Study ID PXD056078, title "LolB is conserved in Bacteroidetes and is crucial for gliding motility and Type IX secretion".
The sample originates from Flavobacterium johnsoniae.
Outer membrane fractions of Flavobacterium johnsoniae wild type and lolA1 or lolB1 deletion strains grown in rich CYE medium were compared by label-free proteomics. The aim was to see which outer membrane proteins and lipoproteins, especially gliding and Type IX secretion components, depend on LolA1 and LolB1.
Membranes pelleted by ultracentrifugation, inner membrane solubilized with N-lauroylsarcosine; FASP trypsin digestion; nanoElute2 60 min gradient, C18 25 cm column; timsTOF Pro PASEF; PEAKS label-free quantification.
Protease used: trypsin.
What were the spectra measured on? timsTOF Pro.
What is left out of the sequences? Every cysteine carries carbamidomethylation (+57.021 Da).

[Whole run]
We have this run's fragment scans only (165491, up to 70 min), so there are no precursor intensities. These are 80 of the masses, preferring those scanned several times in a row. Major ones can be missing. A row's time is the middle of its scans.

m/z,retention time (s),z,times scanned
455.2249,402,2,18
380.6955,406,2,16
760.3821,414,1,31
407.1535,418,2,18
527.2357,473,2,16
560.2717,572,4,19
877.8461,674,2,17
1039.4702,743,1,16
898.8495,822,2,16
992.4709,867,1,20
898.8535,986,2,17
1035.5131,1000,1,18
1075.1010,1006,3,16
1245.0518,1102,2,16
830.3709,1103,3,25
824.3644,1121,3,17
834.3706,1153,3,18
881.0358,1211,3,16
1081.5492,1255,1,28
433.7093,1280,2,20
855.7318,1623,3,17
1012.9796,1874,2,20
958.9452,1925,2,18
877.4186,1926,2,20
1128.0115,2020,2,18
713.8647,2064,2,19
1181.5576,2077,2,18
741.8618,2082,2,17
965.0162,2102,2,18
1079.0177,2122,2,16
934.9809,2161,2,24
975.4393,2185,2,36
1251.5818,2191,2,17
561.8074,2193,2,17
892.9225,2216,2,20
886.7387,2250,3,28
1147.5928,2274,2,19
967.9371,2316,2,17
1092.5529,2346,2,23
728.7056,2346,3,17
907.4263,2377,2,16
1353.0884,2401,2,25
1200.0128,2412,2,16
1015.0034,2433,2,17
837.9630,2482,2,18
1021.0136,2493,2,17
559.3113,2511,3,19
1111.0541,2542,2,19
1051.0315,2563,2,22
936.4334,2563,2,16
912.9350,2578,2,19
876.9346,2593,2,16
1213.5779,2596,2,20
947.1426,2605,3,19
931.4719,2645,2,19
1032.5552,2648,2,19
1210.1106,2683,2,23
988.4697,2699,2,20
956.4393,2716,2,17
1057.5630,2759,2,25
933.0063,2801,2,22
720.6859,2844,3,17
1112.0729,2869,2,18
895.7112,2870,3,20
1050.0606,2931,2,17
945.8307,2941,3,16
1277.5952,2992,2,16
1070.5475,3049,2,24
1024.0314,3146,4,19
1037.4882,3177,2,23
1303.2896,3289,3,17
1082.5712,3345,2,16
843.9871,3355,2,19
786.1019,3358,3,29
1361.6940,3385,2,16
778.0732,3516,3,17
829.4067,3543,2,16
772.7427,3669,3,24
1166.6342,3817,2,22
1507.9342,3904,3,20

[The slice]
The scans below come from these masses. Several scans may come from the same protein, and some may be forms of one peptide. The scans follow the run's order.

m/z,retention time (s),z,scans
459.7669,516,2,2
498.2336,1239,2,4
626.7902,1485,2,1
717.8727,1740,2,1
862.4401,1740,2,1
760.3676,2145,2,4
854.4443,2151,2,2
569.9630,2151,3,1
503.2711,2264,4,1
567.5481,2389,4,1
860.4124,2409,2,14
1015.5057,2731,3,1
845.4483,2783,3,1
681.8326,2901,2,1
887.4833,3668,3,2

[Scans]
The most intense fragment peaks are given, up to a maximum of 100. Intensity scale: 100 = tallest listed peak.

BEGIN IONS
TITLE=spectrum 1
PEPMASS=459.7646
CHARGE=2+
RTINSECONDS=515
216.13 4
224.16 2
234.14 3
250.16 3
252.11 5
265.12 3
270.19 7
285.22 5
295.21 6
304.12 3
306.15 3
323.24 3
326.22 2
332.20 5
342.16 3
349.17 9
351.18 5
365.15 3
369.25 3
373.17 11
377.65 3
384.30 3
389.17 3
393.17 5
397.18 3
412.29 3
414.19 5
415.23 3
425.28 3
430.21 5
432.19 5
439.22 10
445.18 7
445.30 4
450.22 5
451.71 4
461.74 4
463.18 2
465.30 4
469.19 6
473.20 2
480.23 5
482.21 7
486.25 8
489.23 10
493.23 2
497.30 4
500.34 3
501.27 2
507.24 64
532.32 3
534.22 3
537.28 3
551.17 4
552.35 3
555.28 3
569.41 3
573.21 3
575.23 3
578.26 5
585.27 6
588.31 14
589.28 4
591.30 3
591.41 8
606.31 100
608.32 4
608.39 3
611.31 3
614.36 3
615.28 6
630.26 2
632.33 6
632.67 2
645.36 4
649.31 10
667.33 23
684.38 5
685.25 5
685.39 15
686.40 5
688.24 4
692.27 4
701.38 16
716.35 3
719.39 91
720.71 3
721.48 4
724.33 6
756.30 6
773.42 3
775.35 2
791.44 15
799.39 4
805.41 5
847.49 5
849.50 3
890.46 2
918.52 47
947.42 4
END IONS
Hits: {"AKLVGTDSK": 0.99}
From: Peptidase, subfamily S1B unassigned peptidases (Fjoh_0019, A5FP10)
Fragment ions:
606.31: y6
719.39: y7
507.24: y5
701.38: y7-18
685.39: b7
373.17: internal VGTD
489.23: y5-18
349.17: y3
295.21: b3-18
847.49: y8
450.22: y4
589.28: y6-17
216.13: y2-18
412.29: b4
552.35: b6-18

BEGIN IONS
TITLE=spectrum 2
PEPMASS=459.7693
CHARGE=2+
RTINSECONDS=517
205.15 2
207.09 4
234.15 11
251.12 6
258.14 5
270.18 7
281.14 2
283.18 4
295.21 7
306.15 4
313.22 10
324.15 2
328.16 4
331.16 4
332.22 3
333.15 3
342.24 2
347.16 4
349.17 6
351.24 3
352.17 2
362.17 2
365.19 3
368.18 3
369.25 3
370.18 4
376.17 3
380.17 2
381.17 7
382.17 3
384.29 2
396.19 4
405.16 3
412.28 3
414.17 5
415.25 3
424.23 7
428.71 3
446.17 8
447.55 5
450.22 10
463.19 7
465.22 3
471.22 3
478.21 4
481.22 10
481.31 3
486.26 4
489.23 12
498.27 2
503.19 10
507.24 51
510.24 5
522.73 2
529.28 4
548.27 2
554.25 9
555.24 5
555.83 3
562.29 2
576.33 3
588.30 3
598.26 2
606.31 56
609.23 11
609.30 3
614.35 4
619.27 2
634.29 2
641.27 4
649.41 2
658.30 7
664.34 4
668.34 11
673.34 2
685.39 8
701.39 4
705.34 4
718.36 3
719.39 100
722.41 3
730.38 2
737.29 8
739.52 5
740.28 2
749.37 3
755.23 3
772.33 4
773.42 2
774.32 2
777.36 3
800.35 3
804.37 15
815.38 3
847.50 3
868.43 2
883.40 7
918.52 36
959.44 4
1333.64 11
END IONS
The same precursor as scan 1 and at about the same time. Shared peaks include that scan's b7, y3, y4, y5, y6, y7 and y8.
Hits: {"AKLVGTDSK": 0.99}
From: Peptidase, subfamily S1B unassigned peptidases (Fjoh_0019, A5FP10)
Fragment ions:
719.39: y7
606.31: y6
507.24: y5
489.23: y5-18
234.15: y2
313.22: b3
450.22: y4
685.39: b7
295.21: b3-18
270.18: internal LVG
349.17: y3
258.14: internal VGT
701.39: y7-18
331.16: y3-18
415.25: y8-18^2+
588.30: y6-18
847.50: y8

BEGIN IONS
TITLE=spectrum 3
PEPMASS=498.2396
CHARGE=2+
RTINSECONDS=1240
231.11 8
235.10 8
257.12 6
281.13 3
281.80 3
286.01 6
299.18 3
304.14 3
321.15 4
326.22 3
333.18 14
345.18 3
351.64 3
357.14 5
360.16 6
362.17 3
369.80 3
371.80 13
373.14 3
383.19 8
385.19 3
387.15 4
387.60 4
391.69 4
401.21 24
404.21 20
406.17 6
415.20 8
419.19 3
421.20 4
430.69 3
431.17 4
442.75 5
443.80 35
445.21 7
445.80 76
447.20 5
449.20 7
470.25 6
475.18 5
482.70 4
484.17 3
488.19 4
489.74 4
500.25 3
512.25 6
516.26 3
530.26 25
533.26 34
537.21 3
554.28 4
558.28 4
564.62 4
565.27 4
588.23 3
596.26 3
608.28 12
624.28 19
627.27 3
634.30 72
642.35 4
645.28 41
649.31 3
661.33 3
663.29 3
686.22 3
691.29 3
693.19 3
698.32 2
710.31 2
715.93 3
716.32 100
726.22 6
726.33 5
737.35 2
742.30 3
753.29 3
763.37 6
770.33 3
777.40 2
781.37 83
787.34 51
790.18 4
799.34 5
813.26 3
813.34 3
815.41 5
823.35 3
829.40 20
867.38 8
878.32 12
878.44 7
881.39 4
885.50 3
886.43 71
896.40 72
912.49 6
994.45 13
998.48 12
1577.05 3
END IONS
Hits: {"VDFTEAADK": 0.99}
From: Peptidase, subfamily S1B unassigned peptidases (Fjoh_0019, A5FP10)
Fragment ions:
716.32: b7-18
781.37: y7
896.40: y8
634.30: y6
645.28: b6-18
533.26: y5
404.21: y4
333.18: y3
449.20: internal FTEA
445.21: b4-18
763.37: y7-18
387.15: internal EAAD
362.17: b3
663.29: b6

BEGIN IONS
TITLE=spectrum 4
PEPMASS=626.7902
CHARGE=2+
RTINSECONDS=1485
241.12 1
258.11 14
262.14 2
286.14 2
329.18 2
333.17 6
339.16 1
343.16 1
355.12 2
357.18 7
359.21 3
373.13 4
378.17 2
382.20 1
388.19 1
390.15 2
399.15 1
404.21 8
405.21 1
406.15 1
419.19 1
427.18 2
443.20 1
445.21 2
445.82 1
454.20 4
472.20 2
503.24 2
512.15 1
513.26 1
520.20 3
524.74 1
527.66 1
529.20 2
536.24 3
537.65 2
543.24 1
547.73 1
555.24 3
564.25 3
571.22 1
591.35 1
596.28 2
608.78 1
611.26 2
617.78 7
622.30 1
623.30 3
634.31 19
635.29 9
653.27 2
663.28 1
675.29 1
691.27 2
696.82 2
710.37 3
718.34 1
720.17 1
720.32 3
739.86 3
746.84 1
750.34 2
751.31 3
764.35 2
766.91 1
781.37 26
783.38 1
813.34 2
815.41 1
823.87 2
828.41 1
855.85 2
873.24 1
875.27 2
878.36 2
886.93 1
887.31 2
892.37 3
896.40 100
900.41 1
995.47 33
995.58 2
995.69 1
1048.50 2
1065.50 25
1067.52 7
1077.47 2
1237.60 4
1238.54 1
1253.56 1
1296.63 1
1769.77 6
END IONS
Against scan 3, this peptide measures about 257.10 Da heavier. The peaks in common include that scan's y4, y6, y7 and y8.
Hits: {"GEAVDFTEAADK": 0.99}
From: Peptidase, subfamily S1B unassigned peptidases (Fjoh_0019, A5FP10)
Fragment ions:
896.40: y8
995.47: y9
781.37: y7
634.31: y6
258.11: b3
404.21: y4
357.18: b4
617.78: precursor-18^2+
454.20: b5-18
720.32: b7
262.14: y2
378.17: internal FTE
286.14: internal AVD
764.35: y7-17
329.18: a4
1048.50: y10-18
472.20: b5
524.74: y10-18^2+
339.16: b4-18

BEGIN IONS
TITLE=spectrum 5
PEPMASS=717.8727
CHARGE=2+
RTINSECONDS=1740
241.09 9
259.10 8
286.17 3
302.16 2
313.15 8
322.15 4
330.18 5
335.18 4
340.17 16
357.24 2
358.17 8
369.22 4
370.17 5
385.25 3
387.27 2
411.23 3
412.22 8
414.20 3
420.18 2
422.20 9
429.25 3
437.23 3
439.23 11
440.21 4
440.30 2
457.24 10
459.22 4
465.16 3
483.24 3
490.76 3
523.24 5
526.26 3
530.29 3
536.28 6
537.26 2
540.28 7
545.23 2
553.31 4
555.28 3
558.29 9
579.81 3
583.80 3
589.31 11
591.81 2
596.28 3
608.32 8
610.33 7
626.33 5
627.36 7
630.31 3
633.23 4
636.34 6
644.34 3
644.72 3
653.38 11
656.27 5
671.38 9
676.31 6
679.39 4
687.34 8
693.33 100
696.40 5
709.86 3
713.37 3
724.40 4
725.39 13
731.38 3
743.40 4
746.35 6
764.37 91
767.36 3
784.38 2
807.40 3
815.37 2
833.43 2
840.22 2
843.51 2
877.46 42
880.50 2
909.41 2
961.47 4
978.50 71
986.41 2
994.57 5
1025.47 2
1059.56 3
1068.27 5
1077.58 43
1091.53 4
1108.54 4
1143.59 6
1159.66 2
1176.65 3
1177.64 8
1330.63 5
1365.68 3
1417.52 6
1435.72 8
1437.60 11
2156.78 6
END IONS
Hits: {"GNSVVTLAPNSYGR": 0.99}
From: Peptidase, subfamily S1B unassigned peptidases (Fjoh_0019, A5FP10)
Fragment ions:
693.33: y6
764.37: y7
978.50: y9
1077.58: y10
877.46: y8
340.17: b4-18
725.39: b8-17
439.23: y8^2+
457.24: b5
558.29: b6
241.09: b3-18
671.38: b7
358.17: b4
259.10: b3
540.28: b6-18
676.31: y6-17
746.35: y7-18
961.47: y9-17
440.21: b5-17
724.40: b8-18
596.28: y5
579.81: y11-18^2+
530.29: y10-18^2+
1059.56: y10-18
1176.65: y11

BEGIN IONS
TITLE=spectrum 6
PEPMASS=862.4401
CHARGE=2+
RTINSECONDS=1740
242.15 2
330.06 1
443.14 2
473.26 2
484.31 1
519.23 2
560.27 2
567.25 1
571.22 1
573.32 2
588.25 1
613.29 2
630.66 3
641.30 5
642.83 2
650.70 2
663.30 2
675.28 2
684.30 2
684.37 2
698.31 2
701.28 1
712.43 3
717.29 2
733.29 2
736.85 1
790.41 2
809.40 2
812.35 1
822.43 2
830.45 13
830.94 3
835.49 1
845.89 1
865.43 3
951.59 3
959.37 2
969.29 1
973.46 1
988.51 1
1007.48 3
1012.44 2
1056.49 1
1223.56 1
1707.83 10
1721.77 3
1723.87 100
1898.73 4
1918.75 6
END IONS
Hits: {"KIIEDIM[+15.9949]EYGNVQR": 0.90}
From: Peptidase, subfamily S1B unassigned peptidases (Fjoh_0019, A5FP10)
Fragment ions:
830.45: precursor-64^2+
865.43: y7
712.43: b6
573.32: y5
1223.56: y10-17
988.51: b8

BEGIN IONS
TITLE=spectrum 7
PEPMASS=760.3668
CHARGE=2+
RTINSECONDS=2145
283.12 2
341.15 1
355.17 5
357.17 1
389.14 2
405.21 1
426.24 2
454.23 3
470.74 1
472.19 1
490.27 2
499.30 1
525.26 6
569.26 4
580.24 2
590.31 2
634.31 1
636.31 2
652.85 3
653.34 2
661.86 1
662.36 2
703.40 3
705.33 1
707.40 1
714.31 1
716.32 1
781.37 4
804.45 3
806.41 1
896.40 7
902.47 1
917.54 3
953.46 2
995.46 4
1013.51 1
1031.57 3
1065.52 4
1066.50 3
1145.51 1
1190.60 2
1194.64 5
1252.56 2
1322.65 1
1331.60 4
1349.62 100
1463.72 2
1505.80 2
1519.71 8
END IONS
Compared with scan 4, the neutral mass is about 267.15 Da heavier. The peaks in common include scan 4's y6, y7, y8 and y9. Moved by the same mass: that scan's b3 to 525.26 (b6 here).
Hits: {"GLPGEAVDFTEAADK": 0.99}
From: Peptidase, subfamily S1B unassigned peptidases (Fjoh_0019, A5FP10)
Fragment ions:
1349.62: y13
896.40: y8
525.26: b6
1331.60: y13-18
995.46: y9
781.37: y7
454.23: b5
1066.50: y10
1252.56: y12
634.31: y6
357.17: internal GEAV

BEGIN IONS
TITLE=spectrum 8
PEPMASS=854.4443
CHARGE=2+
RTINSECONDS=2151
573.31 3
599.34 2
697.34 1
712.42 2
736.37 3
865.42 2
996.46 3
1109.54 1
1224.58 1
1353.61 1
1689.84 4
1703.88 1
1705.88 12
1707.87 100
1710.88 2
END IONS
Against scan 6, the neutral mass is about 15.99 Da lighter. Shared peaks include that scan's b6, y5 and y7.
Hits: {"KIIEDIMEYGNVQR": 0.90}
From: Peptidase, subfamily S1B unassigned peptidases (Fjoh_0019, A5FP10)
Fragment ions:
1707.87: precursor
736.37: y6
573.31: y5
996.46: y8
712.42: b6
599.34: b5
865.42: y7
1224.58: y10
1353.61: y11
1109.54: y9

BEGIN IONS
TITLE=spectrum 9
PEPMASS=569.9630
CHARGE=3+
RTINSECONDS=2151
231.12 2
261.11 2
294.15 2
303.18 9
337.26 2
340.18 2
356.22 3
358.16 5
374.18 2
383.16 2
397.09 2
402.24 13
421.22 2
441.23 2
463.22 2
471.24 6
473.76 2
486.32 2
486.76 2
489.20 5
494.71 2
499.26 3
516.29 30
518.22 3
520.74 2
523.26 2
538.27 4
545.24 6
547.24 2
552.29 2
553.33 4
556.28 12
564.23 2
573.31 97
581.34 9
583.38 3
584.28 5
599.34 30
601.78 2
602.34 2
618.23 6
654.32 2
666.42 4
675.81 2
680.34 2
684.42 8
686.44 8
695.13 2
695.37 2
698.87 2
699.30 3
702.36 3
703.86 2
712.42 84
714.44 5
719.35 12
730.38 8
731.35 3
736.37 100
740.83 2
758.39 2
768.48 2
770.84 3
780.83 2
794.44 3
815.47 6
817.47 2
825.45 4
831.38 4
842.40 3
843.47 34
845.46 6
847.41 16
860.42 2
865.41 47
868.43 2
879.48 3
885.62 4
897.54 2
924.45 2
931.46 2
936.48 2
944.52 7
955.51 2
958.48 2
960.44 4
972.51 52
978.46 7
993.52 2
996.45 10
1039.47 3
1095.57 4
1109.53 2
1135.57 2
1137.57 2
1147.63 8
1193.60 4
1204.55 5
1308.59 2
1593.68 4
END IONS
The same neutral mass as scan 8, at another charge and at about the same time. Shared peaks include scan 8's b5, b6, y5, y6, y7, y8 and y9.
Hits: {"KIIEDIMEYGNVQR": 0.99}
From: Peptidase, subfamily S1B unassigned peptidases (Fjoh_0019, A5FP10)
Fragment ions:
736.37: y6
573.31: y5
712.42: b6
972.51: b8
865.41: y7
843.47: b7
599.34: b5
516.29: y4
847.41: y7-18
402.24: y3
556.28: y5-17
719.35: y6-17
996.45: y8
581.34: b5-18
303.18: y2
978.46: y8-18
944.52: a8
815.47: a7
471.24: internal IIED
358.16: internal IED
489.20: internal EDIM
825.45: b7-18
499.26: y4-17
356.22: internal IIE
337.26: b3-18
758.39: b13-18^2+
1109.53: y9
1135.57: b9
486.76: b8^2+

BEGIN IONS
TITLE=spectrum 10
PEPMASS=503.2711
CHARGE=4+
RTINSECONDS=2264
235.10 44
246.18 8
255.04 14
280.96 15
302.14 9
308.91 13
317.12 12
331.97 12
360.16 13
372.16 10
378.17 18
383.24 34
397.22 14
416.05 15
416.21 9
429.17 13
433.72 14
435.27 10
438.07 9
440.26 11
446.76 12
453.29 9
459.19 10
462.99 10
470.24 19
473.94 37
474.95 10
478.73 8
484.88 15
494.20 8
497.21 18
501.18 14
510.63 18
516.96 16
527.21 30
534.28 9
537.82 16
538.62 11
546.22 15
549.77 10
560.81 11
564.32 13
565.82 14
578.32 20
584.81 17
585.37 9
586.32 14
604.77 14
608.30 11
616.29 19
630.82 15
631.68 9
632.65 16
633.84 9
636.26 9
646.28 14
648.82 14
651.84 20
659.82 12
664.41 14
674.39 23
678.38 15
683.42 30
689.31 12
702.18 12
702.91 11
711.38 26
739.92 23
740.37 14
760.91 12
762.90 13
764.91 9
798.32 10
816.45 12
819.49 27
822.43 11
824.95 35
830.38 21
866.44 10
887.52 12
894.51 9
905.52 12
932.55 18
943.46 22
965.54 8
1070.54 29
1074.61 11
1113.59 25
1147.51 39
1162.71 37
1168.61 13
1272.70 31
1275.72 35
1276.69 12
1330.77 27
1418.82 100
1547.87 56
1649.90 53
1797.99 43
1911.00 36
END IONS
Relative to scan 3, this peptide measures about 1014.59 Da heavier. Moved by the same mass: that scan's y4 to 1418.82 (y13 here), y5 to 1547.87 (y14 here), y8 to 1911.00 (y17 here).
Hits: {"VDFTEAADKTIHTVVHVK": 0.99}
From: Peptidase, subfamily S1B unassigned peptidases (Fjoh_0019, A5FP10)
Fragment ions:
1418.82: y13
1547.87: y14
1911.00: y17
824.95: y15^2+
383.24: y3
819.49: y7
1330.77: y12-17
674.39: y12^2+
378.17: internal FTE
664.41: y6-18
360.16: internal FTE-18
816.45: y15-17^2+
435.27: internal VVHV
302.14: internal TEA
246.18: y2

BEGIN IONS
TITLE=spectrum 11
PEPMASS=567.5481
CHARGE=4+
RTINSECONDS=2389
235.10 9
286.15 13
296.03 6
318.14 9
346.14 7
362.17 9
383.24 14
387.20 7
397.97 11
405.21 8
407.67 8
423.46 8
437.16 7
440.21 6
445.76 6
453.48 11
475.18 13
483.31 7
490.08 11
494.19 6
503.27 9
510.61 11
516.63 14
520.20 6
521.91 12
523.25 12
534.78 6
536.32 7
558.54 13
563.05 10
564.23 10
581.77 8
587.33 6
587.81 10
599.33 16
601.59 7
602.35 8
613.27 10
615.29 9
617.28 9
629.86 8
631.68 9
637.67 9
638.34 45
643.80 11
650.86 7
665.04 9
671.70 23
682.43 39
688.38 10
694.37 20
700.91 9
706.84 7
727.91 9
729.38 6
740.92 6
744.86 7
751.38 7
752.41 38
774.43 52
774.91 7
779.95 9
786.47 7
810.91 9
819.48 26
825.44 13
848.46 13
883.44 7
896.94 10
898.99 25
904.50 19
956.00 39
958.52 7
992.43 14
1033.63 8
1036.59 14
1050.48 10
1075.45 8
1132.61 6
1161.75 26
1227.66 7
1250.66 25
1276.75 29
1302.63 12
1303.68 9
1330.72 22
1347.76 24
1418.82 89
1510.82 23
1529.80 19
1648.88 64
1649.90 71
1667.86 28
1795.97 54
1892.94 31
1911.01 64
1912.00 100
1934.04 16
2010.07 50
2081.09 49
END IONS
Relative to scan 10, this peptide measures about 257.11 Da heavier. The peaks in common include that scan's y3, y7, y13 and y17.
Hits: {"GEAVDFTEAADKTIHTVVHVK": 0.99}
From: Peptidase, subfamily S1B unassigned peptidases (Fjoh_0019, A5FP10)
Fragment ions:
1912.00: y17 13C
1418.82: y13
1648.88: y15
1911.01: y17
1795.97: y16
774.43: y14^2+
2010.07: y18
2081.09: y19
682.43: y6
956.00: y17^2+
1276.75: y11
819.48: y7
1347.76: y12
1330.72: y12-17
694.37: y19^3+
599.33: y16^3+
383.24: y3
516.63: y14^3+
563.05: precursor-18^4+
637.67: y17^3+
362.17: internal VDF
503.27: y18^4+
700.91: y13-18^2+
629.86: y11-18^2+
1033.63: y9

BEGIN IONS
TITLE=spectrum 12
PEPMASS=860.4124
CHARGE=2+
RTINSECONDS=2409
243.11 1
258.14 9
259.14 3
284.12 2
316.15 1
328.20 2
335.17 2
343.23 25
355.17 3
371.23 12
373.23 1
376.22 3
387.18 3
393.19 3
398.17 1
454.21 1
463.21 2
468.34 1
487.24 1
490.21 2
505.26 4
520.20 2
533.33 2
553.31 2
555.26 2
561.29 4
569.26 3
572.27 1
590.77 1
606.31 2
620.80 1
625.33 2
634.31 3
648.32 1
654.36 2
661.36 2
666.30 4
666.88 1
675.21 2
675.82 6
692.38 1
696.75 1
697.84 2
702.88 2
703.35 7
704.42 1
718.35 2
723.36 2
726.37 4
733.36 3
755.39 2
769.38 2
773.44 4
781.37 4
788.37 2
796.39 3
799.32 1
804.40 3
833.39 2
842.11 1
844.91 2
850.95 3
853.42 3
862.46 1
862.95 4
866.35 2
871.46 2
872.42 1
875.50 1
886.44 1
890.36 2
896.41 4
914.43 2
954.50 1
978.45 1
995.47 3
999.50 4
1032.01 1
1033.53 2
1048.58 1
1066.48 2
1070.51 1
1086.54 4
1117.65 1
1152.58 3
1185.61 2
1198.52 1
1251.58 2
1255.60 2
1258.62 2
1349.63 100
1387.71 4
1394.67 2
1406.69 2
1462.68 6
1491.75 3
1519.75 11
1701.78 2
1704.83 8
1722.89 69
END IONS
Relative to scan 7, the neutral mass is about 200.09 Da heavier. Shared peaks include scan 7's y6, y7, y8, y9 and y13.
Hits: {"TVGLPGEAVDFTEAADK": 0.90}
From: Peptidase, subfamily S1B unassigned peptidases (Fjoh_0019, A5FP10)
Fragment ions:
1349.63: y13
371.23: b4
1519.75: y15
258.14: b3
1462.68: y14
896.41: y8
781.37: y7
666.30: y13-18^2+
1086.54: b11
569.26: internal PGEAVD
634.31: y6
995.47: y9
654.36: b7
316.15: y3-17
978.45: y9-17

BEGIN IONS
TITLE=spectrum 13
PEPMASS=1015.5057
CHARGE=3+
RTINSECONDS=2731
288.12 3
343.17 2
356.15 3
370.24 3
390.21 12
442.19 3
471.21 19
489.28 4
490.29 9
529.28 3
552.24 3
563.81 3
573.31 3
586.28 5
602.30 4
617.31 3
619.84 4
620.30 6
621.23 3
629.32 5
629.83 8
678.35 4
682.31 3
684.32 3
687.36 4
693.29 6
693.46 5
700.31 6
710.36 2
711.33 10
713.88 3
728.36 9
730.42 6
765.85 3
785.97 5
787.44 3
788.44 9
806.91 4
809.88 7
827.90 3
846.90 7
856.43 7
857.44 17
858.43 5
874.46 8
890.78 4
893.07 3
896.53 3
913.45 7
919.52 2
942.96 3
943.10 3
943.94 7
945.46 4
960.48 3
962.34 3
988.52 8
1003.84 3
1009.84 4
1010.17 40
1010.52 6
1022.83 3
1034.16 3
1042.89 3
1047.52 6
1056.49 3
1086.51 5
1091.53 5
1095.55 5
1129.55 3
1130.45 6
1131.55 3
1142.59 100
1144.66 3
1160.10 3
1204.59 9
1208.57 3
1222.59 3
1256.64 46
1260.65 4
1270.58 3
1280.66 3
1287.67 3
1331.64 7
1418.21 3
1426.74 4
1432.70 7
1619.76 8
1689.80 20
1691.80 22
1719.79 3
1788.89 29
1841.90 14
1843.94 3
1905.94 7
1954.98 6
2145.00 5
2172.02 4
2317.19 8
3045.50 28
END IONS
Hits: {"NLDQSGIQSFIQTDAAVNPGNSGGALVNTR": 0.99}
From: Peptidase, subfamily S1B unassigned peptidases (Fjoh_0019, A5FP10)
Fragment ions:
1142.59: y12
1256.64: y13
1788.89: b17
1689.80: b16
471.21: b4
857.44: y18^2+
1841.90: y19
390.21: y3
711.33: b7-17
728.36: b7
988.52: y10
874.46: y9
2317.19: y23
856.43: b8
1432.70: b13
1331.64: b12
620.30: y13-17^2+
730.42: y7
1954.98: y20
1426.74: y15
1009.84: precursor-17^3+
678.35: y14^2+
806.91: y17^2+
489.28: y4
787.44: y8
713.88: y15^2+
1287.67: y26^2+
343.17: b3
710.36: b7-18

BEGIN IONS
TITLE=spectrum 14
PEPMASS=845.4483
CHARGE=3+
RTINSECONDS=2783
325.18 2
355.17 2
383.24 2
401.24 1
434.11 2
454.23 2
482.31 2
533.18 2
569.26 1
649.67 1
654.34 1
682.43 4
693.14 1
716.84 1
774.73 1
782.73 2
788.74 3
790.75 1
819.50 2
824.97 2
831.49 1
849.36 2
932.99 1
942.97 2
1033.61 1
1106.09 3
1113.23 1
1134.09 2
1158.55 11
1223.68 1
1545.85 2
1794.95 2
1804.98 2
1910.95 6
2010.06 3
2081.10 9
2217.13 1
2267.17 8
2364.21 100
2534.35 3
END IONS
Compared with scan 11, this peptide measures about 267.16 Da heavier. The peaks in common include scan 11's y3, y6, y9, y18 and y19.
Hits: {"GLPGEAVDFTEAADKTIHTVVHVK": 0.90}
From: Peptidase, subfamily S1B unassigned peptidases (Fjoh_0019, A5FP10)
Fragment ions:
2364.21: y22
2081.10: y19
2267.17: y21
682.43: y6
2010.06: y18
788.74: y22^3+
2534.35: precursor
1134.09: y21^2+
383.24: y3
824.97: y15^2+
454.23: b5
482.31: y4
325.18: b4
1033.61: y9
569.26: internal PGEAVD
401.24: y7-18^2+

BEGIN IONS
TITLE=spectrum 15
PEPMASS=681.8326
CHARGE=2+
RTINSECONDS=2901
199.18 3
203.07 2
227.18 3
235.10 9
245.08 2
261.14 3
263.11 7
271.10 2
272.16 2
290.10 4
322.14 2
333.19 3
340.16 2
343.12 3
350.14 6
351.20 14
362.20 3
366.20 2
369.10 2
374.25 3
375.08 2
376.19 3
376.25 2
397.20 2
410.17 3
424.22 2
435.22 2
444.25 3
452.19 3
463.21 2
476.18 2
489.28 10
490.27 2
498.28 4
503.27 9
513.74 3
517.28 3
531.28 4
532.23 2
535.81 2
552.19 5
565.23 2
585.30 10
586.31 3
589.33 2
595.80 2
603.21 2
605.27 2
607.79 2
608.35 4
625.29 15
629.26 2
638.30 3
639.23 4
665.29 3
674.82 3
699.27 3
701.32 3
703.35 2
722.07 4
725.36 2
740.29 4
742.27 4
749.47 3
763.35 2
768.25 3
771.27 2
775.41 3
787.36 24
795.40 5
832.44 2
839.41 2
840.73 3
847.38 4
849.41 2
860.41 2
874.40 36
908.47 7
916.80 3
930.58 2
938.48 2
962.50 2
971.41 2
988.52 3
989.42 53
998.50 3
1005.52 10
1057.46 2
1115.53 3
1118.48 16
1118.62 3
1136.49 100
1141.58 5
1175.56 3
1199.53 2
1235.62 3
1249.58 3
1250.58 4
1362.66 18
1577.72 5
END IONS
Hits: {"LLFDSSDSFFGK": 0.99}
From: Peptidase, subfamily S1B unassigned peptidases (Fjoh_0019, A5FP10)
Fragment ions:
1136.49: y10
989.42: y9
874.40: y8
787.36: y7
1362.66: precursor
1118.48: y10-18
625.29: y11^2+
351.20: y3
489.28: b4
585.30: y5
263.11: internal FD
350.14: internal FDS
1250.58: y11 13C
498.28: y4
847.38: b8-18
376.19: internal LFD
1249.58: y11
199.18: a2
227.18: b2
333.19: y3-18
374.25: b3
971.41: y9-18
203.07: internal DS

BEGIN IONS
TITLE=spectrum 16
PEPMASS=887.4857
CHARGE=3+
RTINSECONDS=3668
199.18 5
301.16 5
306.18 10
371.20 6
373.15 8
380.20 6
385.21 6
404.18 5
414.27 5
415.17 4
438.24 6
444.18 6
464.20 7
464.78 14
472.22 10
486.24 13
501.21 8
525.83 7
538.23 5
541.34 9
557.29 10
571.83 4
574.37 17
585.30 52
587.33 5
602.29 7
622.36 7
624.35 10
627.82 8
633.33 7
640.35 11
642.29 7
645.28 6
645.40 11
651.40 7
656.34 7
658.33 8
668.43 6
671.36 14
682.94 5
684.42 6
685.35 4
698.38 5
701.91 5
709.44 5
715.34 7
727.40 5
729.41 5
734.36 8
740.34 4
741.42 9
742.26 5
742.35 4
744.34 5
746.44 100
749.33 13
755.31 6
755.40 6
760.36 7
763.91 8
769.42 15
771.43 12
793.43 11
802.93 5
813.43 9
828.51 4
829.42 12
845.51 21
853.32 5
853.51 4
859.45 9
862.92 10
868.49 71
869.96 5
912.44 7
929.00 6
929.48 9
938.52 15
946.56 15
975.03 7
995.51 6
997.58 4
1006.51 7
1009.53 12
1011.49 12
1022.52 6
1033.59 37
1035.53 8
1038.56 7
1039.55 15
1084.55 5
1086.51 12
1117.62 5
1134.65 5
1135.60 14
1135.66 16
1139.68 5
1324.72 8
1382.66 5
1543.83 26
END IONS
Hits: {"IGEWVLAVGNPYNLTSTVTAGIVSAK": 0.99}
From: Peptidase, subfamily S1B unassigned peptidases (Fjoh_0019, A5FP10)
Fragment ions:
746.44: y8
868.49: b8
585.30: b5
1033.59: y11
845.51: y9
574.37: y6
1039.55: b10
946.56: y10
769.42: b7
464.78: y10-18^2+
486.24: b4
645.40: y7
624.35: y13^2+
472.22: internal GEWV
741.42: a7
859.45: y17-18^2+
373.15: internal GEW
1038.56: y21^2+
1022.52: b10-17
729.41: y8-17
1134.65: y12
698.38: b6
802.93: y16-17^2+
1117.62: y12-17

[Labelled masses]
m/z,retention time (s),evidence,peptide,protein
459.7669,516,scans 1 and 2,AKLVGTDSK,"Peptidase, subfamily S1B unassigned peptidases (A5FP10)"
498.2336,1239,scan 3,VDFTEAADK,"Peptidase, subfamily S1B unassigned peptidases (A5FP10)"
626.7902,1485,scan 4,GEAVDFTEAADK,"Peptidase, subfamily S1B unassigned peptidases (A5FP10)"
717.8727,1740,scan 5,GNSVVTLAPNSYGR,"Peptidase, subfamily S1B unassigned peptidases (A5FP10)"
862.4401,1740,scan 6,KIIEDIM[+15.9949]EYGNVQR,"Peptidase, subfamily S1B unassigned peptidases (A5FP10)"
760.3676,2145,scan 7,GLPGEAVDFTEAADK,"Peptidase, subfamily S1B unassigned peptidases (A5FP10)"
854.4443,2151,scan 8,KIIEDIMEYGNVQR,"Peptidase, subfamily S1B unassigned peptidases (A5FP10)"
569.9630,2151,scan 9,KIIEDIMEYGNVQR,"Peptidase, subfamily S1B unassigned peptidases (A5FP10)"
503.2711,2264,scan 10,VDFTEAADKTIHTVVHVK,"Peptidase, subfamily S1B unassigned peptidases (A5FP10)"
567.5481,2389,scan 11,GEAVDFTEAADKTIHTVVHVK,"Peptidase, subfamily S1B unassigned peptidases (A5FP10)"
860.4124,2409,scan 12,TVGLPGEAVDFTEAADK,"Peptidase, subfamily S1B unassigned peptidases (A5FP10)"
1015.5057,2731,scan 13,NLDQSGIQSFIQTDAAVNPGNSGGALVNTR,"Peptidase, subfamily S1B unassigned peptidases (A5FP10)"
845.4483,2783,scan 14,GLPGEAVDFTEAADKTIHTVVHVK,"Peptidase, subfamily S1B unassigned peptidases (A5FP10)"
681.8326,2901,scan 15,LLFDSSDSFFGK,"Peptidase, subfamily S1B unassigned peptidases (A5FP10)"
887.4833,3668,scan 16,IGEWVLAVGNPYNLTSTVTAGIVSAK,"Peptidase, subfamily S1B unassigned peptidases (A5FP10)"

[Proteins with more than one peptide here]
- Scans 1, 2, 3, 4, 5, 6, 7, 8, 9, 10, 11, 12, 13, 14, 15 and 16: 13 peptides of Peptidase, subfamily S1B unassigned peptidases (Fjoh_0019, A5FP10). These scans cover residues 24-75, 141-149, 176-201, 204-233 and 264-277 of its 466 residues.